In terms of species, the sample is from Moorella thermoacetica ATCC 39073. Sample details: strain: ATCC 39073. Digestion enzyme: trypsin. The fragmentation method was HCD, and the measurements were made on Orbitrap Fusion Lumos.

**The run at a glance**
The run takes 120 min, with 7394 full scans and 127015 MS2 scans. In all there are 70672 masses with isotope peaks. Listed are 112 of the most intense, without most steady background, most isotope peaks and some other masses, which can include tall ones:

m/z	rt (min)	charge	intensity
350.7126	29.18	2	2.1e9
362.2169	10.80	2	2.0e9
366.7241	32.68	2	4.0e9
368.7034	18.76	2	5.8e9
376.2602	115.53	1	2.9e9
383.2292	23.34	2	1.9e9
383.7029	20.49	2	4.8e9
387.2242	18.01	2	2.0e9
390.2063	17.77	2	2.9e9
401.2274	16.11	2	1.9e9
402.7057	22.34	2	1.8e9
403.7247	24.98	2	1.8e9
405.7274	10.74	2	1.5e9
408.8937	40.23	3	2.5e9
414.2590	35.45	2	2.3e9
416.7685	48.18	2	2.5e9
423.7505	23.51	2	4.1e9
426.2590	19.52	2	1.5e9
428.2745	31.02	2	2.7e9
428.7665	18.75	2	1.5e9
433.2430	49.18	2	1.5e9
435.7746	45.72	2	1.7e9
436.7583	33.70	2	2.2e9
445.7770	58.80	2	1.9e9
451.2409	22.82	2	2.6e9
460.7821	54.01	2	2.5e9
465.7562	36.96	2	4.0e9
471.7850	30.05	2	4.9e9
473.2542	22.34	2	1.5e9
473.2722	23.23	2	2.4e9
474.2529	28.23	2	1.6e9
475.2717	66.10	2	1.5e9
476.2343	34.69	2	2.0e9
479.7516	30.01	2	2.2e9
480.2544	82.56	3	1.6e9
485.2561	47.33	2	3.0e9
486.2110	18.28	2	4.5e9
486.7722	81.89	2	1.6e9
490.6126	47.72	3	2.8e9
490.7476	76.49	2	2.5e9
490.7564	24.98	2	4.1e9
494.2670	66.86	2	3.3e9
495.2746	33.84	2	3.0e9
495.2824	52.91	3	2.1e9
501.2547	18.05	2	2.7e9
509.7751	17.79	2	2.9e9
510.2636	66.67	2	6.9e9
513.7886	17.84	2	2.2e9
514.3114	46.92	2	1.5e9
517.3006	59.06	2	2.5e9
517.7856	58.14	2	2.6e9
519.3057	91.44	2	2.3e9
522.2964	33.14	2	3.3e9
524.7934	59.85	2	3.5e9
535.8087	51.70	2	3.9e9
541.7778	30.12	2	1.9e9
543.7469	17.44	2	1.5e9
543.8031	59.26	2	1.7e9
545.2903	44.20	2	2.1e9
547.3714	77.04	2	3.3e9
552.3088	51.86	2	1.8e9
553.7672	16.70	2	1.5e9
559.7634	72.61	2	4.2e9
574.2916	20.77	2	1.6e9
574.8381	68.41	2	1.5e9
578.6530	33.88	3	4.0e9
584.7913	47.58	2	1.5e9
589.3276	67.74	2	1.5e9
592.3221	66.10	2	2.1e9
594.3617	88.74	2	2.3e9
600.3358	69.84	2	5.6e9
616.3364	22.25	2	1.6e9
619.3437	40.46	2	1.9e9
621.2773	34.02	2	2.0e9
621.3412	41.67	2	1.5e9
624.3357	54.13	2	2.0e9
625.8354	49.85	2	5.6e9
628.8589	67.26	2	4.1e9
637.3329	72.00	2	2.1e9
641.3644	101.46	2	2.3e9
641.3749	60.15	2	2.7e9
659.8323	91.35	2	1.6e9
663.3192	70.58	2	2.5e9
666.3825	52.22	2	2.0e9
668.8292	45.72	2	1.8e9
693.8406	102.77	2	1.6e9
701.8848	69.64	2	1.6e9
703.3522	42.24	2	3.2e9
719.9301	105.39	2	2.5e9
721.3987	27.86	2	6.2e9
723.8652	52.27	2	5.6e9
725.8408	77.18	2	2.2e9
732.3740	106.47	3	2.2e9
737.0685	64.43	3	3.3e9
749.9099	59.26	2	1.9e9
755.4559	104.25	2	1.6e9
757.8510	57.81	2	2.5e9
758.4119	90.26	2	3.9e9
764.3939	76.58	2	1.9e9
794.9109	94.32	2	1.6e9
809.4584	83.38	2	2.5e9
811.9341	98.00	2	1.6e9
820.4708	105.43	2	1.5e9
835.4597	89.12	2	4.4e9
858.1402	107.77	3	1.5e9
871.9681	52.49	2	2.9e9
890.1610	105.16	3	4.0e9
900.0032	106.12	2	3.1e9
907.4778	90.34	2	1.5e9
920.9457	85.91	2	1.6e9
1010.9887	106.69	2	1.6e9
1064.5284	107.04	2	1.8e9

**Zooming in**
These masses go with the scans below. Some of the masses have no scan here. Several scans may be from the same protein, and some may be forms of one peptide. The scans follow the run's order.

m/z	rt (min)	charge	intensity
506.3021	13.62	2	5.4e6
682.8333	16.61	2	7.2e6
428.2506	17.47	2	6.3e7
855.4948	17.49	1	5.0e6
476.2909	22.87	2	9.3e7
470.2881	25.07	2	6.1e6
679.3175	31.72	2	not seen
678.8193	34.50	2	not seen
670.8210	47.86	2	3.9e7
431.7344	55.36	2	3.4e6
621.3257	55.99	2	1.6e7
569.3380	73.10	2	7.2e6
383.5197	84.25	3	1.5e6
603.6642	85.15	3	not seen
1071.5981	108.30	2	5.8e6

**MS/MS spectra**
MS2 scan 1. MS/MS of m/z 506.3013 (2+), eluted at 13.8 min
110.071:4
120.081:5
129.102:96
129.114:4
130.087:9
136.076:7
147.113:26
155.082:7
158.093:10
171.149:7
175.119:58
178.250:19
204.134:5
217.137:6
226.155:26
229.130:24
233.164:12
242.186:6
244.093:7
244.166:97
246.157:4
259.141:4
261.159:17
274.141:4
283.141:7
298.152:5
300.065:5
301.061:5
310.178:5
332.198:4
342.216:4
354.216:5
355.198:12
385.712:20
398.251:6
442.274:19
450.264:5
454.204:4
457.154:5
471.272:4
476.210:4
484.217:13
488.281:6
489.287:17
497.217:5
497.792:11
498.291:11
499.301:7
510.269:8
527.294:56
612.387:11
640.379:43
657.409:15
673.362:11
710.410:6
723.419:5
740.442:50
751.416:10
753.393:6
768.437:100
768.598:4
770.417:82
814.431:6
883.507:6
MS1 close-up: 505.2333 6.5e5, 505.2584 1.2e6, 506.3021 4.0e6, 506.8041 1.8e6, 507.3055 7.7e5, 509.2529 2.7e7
Interpretation: RLQELQPK - 99%
Peak annotations: y1 = 147.11; y2 = 244.17; b3 = 398.25; b4 = 527.29; b5 = 640.38; b6 = 768.44; y1-H2O = 129.10; y1-NH3 = 130.09; y2-H2O = 226.16; y3-H2O = 354.22; y3-NH3 = 355.20; b4-NH3 = 510.27; b6-NH3 = 751.42; a1 = 129.11; a4 = 499.30; a5 = 612.39; a6 = 740.44; parent-NH3(2+) = 497.79; parent-NH3(2+) iso1 = 498.29

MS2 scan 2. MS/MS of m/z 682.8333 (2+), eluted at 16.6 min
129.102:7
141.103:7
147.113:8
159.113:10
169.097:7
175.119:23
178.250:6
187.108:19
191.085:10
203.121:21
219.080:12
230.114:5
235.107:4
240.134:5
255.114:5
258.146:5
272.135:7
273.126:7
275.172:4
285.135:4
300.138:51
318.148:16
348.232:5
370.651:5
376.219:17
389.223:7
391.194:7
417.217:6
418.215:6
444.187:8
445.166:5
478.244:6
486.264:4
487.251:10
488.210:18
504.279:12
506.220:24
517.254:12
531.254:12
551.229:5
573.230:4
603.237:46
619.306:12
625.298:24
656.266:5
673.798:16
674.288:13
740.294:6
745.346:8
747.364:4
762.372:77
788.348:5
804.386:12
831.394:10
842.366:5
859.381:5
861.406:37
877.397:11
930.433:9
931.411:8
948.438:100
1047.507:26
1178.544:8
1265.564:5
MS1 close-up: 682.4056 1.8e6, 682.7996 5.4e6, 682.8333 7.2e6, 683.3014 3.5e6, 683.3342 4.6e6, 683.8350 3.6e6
Interpretation: VSMVSGGQDQTQK - 90%
Peak annotations: y1 = 147.11; y2 = 275.17; y3 = 376.22; y4 = 504.28; y5 = 619.31; y6 = 747.36; y7 = 804.39; y8 = 861.41; y9 = 948.44; y10 = 1047.51; y11 = 1178.54; b2 = 187.11; b3 = 318.15; b4 = 417.22; y1-H2O = 129.10; y2-NH3 = 258.15; y4-H2O = 486.26; y4-NH3 = 487.25; y9-H2O = 930.43; y9-NH3 = 931.41; b2-H2O = 169.10; b3-H2O = 300.14; a2 = 159.11; a4 = 389.22; internal-SM-CO = 191.09; internal-SM = 219.08; internal-QT = 230.11

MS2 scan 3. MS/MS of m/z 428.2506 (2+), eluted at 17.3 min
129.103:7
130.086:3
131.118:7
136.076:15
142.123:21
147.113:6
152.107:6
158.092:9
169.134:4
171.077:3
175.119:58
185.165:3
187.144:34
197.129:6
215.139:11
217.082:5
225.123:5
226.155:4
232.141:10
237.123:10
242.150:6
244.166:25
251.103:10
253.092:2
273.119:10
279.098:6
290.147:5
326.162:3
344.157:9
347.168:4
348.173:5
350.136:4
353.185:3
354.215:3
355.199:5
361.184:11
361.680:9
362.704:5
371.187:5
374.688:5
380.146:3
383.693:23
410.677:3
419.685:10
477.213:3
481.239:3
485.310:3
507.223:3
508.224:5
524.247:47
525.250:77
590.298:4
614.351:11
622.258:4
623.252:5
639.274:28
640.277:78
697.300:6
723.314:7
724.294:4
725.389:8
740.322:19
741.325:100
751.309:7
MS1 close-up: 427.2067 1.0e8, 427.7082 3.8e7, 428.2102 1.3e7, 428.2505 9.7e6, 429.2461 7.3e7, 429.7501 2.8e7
Against scan 1, the neutral mass is about 156.10 Da lighter. The peaks in common include scan 1's y1 and y2. Shifted by that mass: that scan's b3 to 242.15 (b2 here).
Interpretation: LQELQPK - 90%
Peak annotations: y1 = 147.11; y2 = 244.17; y4 = 485.31; y5 = 614.35; b2 = 242.15; y1-H2O = 129.10; y1-NH3 = 130.09; y2-H2O = 226.16; y3-H2O = 354.22; y3-NH3 = 355.20; y6-NH3 = 725.39; y6-H2O(2+) = 362.70; b2-NH3 = 225.12; b3-H2O = 353.19
Probably mixed in: ITDYADR [z=2] - y1 = 175.12; b2 = 215.14; y2 = 290.15; y3 = 361.18; y4 = 524.25; y5 = 639.27; y6 = 740.32

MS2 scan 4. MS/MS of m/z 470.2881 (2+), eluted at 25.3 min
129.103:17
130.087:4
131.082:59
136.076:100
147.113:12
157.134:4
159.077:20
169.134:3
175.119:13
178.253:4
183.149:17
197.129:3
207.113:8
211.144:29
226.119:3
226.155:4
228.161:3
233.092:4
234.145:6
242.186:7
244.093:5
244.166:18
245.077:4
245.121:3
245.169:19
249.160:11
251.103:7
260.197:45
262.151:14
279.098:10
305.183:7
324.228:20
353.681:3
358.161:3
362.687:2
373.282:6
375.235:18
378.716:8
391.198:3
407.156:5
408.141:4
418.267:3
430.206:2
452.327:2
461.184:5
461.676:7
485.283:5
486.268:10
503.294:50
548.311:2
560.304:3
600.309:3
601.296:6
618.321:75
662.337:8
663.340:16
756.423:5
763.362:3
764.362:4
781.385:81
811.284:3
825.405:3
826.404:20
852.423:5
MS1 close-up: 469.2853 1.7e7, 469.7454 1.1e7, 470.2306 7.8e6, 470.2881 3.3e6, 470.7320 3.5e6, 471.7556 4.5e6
Interpretation: no peptide assigned
Some peaks fit a peptide that may have been co-isolated: SAYDQLSR [z=2] - b2 = 159.08; y1 = 175.12; y2 = 262.15; y3 = 375.24; y4 = 503.29; y5 = 618.32; y6 = 781.39; y7 = 852.42

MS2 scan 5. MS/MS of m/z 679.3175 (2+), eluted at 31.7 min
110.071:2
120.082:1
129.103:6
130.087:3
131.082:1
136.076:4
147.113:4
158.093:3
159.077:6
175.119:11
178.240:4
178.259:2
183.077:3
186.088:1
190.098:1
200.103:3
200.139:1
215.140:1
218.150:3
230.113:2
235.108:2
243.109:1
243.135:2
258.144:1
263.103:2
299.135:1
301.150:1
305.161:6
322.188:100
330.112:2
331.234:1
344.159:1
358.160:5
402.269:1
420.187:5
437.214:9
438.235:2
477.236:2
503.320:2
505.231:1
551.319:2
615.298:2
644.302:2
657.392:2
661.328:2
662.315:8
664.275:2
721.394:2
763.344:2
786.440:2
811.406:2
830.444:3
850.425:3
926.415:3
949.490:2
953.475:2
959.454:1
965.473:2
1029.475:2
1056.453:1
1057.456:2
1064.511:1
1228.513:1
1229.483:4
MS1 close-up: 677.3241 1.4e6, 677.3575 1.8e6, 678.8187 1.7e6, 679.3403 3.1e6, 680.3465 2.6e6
Interpretation: AQQAM[Oxidation]MELYQK at M+1 - 80%; else other - 20%
Peak annotations: y1 = 147.11; y3 = 438.24; y4 = 551.32; y6 = 811.41; y8 = 1029.48; b2 = 200.10; y1-H2O = 129.10; y1-NH3 = 130.09; y2-NH3 = 258.14; y8-CH4SO = 965.47; b2-NH3 = 183.08; Y immonium = 136.08

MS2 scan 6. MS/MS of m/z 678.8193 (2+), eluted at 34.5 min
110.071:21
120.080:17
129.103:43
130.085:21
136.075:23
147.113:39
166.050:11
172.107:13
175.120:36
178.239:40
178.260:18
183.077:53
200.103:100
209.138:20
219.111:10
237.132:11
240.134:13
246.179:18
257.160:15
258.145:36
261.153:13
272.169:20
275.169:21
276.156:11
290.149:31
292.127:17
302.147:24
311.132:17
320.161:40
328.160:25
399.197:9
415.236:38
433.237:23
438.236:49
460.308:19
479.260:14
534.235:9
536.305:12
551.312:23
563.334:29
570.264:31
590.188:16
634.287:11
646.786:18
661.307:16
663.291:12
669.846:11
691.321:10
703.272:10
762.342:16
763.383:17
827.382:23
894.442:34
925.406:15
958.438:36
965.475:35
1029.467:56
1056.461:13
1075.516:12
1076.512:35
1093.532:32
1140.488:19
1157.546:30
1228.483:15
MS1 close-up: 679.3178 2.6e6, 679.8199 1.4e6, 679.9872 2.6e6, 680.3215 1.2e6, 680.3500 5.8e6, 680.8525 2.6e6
Interpretation: AQQAMM[Oxidation]ELYQK - 95%
Peak annotations: y1 = 147.11; y2 = 275.17; y3 = 438.24; y4 = 551.31; y6 = 827.38; y7 = 958.44; y8 = 1029.47; y9 = 1157.55; b2 = 200.10; b3 = 328.16; b4 = 399.20; y1-H2O = 129.10; y1-NH3 = 130.09; y2-H2O = 257.16; y2-NH3 = 258.15; y7-CH4SO = 894.44; y8-CH4SO = 965.48; y9-CH4SO = 1093.53; y9-NH3 = 1140.49; y9-H2O(2+) = 570.26; y10-H2O(2+) = 634.29; b2-NH3 = 183.08; b3-NH3 = 311.13; a2 = 172.11; internal-YQ = 292.13; Y immonium = 136.08

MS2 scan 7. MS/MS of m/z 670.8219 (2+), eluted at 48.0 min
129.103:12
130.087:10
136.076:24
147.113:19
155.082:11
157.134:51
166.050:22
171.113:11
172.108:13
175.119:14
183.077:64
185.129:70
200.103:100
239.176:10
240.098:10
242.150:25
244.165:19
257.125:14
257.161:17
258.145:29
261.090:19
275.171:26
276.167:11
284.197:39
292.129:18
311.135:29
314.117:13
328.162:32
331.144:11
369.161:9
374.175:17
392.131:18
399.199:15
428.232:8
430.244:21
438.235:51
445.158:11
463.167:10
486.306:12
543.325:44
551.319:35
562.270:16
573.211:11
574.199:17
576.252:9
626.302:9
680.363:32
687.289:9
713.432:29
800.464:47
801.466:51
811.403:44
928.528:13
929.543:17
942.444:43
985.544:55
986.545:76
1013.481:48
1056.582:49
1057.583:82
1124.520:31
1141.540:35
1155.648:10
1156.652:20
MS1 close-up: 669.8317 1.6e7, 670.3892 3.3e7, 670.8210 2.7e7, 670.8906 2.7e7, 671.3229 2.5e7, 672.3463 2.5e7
Relative to scan 6, the neutral mass is about 15.99 Da lighter. Shared peaks include scan 6's b2, b3, b4, y1, y2, y3 and y4. Moved by the same mass: scan 6's y6 to 811.40, y7 to 942.44, y8 to 1013.48, y9 to 1141.54.
Interpretation: AQQAMMELYQK - 99%
Peak annotations: y1 = 147.11; y2 = 275.17; y3 = 438.24; y4 = 551.32; y5 = 680.36; y6 = 811.40; y7 = 942.44; y8 = 1013.48; y9 = 1141.54; b2 = 200.10; b3 = 328.16; b4 = 399.20; y1-H2O = 129.10; y1-NH3 = 130.09; y2-H2O = 257.16; y2-NH3 = 258.15; y9-NH3 = 1124.52; y9-H2O(2+) = 562.27; y10-H2O(2+) = 626.30; b2-NH3 = 183.08; b3-NH3 = 311.14; a2 = 172.11; internal-QQ = 257.13; internal-ME = 261.09; internal-YQ = 292.13; internal-QAM = 331.14; internal-MEL = 374.18; internal-MME = 392.13; internal-AMME = 463.17; Y immonium = 136.08

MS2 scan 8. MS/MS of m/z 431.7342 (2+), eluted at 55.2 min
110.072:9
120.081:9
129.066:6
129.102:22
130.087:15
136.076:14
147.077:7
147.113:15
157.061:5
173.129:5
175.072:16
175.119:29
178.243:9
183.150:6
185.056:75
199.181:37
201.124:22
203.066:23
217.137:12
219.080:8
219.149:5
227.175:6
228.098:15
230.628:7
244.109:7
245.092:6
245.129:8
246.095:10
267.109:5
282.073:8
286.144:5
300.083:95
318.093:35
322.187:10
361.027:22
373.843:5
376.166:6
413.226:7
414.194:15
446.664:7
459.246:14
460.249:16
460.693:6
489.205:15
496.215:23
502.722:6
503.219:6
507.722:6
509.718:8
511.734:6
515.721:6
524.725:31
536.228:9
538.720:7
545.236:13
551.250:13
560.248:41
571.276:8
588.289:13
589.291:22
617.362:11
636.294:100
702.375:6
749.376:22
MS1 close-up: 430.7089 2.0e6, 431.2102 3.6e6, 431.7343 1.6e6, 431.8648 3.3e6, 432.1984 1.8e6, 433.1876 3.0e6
Interpretation: IIGWMSR - 80%; else other - 20%
Peak annotations: y1 = 175.12; y5 = 636.29; y6 = 749.38; b2 = 227.18; y3-NH3 = 376.17; a2 = 199.18

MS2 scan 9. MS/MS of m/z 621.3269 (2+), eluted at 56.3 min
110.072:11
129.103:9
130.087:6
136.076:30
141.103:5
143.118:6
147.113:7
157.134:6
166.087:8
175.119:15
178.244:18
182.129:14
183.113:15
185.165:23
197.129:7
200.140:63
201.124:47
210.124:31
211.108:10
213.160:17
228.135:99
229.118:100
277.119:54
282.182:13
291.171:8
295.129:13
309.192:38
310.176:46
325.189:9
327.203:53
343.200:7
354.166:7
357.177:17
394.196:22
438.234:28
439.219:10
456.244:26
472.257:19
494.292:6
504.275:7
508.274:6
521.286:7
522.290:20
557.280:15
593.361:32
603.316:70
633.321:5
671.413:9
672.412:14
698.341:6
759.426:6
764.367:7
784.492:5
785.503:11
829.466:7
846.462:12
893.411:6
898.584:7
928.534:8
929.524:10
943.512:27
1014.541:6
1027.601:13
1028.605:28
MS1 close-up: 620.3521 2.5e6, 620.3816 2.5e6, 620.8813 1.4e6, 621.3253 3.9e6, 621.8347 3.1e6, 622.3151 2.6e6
Interpretation: no peptide assigned

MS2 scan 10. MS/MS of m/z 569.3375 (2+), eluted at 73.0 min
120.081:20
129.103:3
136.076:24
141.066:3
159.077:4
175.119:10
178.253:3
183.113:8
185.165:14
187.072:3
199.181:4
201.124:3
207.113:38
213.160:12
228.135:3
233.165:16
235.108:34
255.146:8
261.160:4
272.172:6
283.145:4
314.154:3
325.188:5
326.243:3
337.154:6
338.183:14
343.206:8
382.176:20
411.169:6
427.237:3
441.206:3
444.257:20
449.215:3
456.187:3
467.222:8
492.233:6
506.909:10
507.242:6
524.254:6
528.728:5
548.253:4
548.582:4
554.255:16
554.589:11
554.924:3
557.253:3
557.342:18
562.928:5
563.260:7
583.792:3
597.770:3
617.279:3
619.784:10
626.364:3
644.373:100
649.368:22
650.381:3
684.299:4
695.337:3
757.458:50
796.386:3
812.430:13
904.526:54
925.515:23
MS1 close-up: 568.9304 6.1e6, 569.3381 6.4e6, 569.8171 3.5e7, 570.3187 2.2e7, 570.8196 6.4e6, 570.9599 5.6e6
Interpretation: VILYPLTYR - 99%
Peak annotations: y1 = 175.12; y2 = 338.18; y5 = 649.37; y5(2+) = 325.19; y6 = 812.43; y7 = 925.52; b2 = 213.16; b3 = 326.24; a2 = 185.17; Y immonium = 136.08
Probably mixed in: AYFISLTAPR [z=2] - b2 = 235.11; y2 = 272.17; y3 = 343.21; b3 = 382.18; y4 = 444.26; y5 = 557.34; y6 = 644.37; y7 = 757.46; y8 = 904.53

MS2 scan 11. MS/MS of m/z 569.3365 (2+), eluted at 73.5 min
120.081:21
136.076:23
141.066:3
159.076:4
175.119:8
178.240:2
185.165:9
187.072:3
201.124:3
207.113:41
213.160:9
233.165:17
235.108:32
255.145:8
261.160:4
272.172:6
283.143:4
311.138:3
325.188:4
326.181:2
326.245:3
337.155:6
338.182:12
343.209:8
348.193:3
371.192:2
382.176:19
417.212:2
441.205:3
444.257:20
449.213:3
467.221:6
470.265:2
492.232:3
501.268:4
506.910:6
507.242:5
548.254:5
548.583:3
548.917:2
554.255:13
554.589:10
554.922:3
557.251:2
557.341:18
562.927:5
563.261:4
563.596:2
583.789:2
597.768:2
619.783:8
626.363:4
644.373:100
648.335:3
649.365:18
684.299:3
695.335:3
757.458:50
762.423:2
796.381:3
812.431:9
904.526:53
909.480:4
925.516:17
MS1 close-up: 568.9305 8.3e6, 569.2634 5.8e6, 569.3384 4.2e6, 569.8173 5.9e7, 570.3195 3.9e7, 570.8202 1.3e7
Same precursor as scan 10 and at about the same time. The peaks in common include scan 10's b2, b3, y1, y2, y5, y5(2+), y6 and y7.
Interpretation: VILYPLTYR - 99%
Peak annotations: y1 = 175.12; y2 = 338.18; y5 = 649.37; y5(2+) = 325.19; y6 = 812.43; y7 = 925.52; b2 = 213.16; b3 = 326.25; a2 = 185.17; Y immonium = 136.08
Probably mixed in: AYFISLTAPR [z=2] - b2 = 235.11; y2 = 272.17; y3 = 343.21; b3 = 382.18; y4 = 444.26; y5 = 557.34; y6 = 644.37; y7 = 757.46; y8 = 904.53

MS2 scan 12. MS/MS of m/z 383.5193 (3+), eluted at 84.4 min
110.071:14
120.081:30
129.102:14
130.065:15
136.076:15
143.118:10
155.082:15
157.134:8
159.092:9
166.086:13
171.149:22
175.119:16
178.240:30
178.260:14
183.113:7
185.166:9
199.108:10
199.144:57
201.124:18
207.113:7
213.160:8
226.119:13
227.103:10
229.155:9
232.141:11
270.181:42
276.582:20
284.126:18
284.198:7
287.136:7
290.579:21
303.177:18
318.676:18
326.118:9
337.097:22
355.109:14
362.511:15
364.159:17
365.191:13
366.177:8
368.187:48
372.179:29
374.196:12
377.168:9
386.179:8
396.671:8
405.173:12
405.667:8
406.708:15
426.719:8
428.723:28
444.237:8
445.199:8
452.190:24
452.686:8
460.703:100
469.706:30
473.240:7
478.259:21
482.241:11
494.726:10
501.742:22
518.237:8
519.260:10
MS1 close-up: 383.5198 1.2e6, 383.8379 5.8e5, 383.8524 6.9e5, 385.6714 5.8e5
Interpretation: IPAGKDPGAER and a calcium ion in place of two protons (+37.947 Da), position not fixed by the fragments - 30%; else other - 70%
Peak annotations: y1 = 175.12; y7(2+) = 405.67; y9(2+) = 469.71; y10(2+) = 518.24; y2-NH3 = 287.14; y7-H2O(2+) = 396.67; y9-H2O(2+) = 460.70

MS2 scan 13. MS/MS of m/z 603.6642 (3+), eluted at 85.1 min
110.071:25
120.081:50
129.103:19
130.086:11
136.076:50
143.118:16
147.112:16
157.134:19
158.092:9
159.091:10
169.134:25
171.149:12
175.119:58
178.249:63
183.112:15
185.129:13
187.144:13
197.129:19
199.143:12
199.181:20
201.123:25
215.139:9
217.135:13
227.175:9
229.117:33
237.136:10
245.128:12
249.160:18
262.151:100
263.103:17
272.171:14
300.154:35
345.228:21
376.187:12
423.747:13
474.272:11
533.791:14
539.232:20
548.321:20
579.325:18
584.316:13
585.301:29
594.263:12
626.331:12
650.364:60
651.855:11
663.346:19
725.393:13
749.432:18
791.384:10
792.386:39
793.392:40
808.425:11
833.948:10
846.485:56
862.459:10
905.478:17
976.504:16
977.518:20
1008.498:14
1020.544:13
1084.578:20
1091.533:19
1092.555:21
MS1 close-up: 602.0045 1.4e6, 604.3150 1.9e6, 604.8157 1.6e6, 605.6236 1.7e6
Interpretation: FDLIHVHTPVASFLGR - 99%
Peak annotations: y1 = 175.12; y3 = 345.23; y5 = 579.33; y6 = 650.36; y7 = 749.43; y8 = 846.49; y8(2+) = 423.75; y9(2+) = 474.27; b2 = 263.10; b3 = 376.19; b5 = 626.33; b6 = 725.39; b7 = 862.46; y1-NH3 = 158.09; y10-H2O(2+) = 533.79; y12-H2O(2+) = 651.86; H immonium = 110.07; F immonium = 120.08
Probably mixed in: LDALEDYLPR [z=2] - b2 = 229.12; y2 = 272.17; b3 = 300.15; y4 = 548.32; y5 = 663.35; y6 = 792.39; y7 = 905.48; y9 = 1091.53

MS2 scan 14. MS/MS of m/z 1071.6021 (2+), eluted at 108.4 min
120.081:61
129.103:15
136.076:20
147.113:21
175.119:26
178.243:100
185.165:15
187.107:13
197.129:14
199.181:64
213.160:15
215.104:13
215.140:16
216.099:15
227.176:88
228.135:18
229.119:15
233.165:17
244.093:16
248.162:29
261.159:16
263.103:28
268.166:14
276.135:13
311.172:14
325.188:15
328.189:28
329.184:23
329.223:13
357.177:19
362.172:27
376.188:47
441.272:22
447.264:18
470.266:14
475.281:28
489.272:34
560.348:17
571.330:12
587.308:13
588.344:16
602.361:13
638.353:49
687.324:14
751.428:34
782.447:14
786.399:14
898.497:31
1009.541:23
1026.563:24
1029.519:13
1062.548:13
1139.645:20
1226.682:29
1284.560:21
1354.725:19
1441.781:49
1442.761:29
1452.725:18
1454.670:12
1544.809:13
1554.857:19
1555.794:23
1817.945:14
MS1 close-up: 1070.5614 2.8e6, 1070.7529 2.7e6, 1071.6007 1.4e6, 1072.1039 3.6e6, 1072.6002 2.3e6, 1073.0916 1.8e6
Interpretation: ILVDFLSQSIQFLYNITK - 99%
Peak annotations: y1 = 147.11; y2 = 248.16; y4 = 475.28; y5 = 638.35; y6 = 751.43; y7 = 898.50; y8 = 1026.56; y9 = 1139.65; y10 = 1226.68; y11 = 1354.73; y12 = 1441.78; y13 = 1554.86; b2 = 227.18; b4 = 441.27; b5 = 588.34; y1-H2O = 129.10; y8-NH3 = 1009.54; a2 = 199.18; a5 = 560.35; internal-LV-CO = 185.17; internal-VD-CO = 187.11; internal-IT-H2O = 197.13; internal-LV = 213.16; internal-VD = 215.10; internal-IT = 215.14; internal-SQ = 216.10; internal-NI = 228.14; internal-FL-CO = 233.17; internal-FL = 261.16; internal-DF = 263.10; internal-QF = 276.14; internal-LSQ-H2O = 311.17; internal-LVD = 328.19; internal-LSQ = 329.18; internal-VDF = 362.17; internal-DFL = 376.19; F immonium = 120.08; Y immonium = 136.08

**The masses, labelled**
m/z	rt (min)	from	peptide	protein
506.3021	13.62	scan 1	RLQELQPK	Protein translocase subunit yidC (Q2RFI6)
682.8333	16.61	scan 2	VSMVSGGQDQTQK	Protein translocase subunit yidC (Q2RFI6)
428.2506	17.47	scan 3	LQELQPK	Protein translocase subunit yidC (Q2RFI6)
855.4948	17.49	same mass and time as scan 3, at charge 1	LQELQPK	Protein translocase subunit yidC (Q2RFI6)
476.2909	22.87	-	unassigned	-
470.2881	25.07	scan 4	unassigned	-
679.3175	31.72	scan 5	AQQAM[Oxidation]MELYQK at M+1 (uncertain)	Protein translocase subunit yidC (Q2RFI6), if the peptide is right
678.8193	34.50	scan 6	AQQAMM[Oxidation]ELYQK	Protein translocase subunit yidC (Q2RFI6)
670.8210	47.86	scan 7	AQQAMMELYQK	Protein translocase subunit yidC (Q2RFI6)
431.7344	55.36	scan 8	IIGWMSR (uncertain)	Protein translocase subunit yidC (Q2RFI6), if the peptide is right
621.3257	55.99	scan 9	unassigned	-
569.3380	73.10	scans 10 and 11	VILYPLTYR	Protein translocase subunit yidC (Q2RFI6)
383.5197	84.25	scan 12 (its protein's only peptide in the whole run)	IPAGKDPGAER + a calcium ion in place of two protons (+37.947 Da) (site open) (only a guess)	Xylose isomerase-like TIM barrel (Q2RG82), if the peptide is right (rests on one peptide)
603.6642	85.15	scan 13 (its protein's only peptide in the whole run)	FDLIHVHTPVASFLGR	Glycosyl transferase, group 1 (Q2RKP6) (rests on one peptide)
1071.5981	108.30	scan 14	ILVDFLSQSIQFLYNITK	Protein translocase subunit yidC (Q2RFI6)

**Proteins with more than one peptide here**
- Scans 1, 2, 3, 6, 7, 10, 11 and 14: 6 peptides of Protein translocase subunit yidC (Moth_2521, Q2RFI6). These scans cover residues 3-20, 40-48, 55-62, 77-87 and 160-172 of its 225 residues. Scans 5 and 8 may belong here too.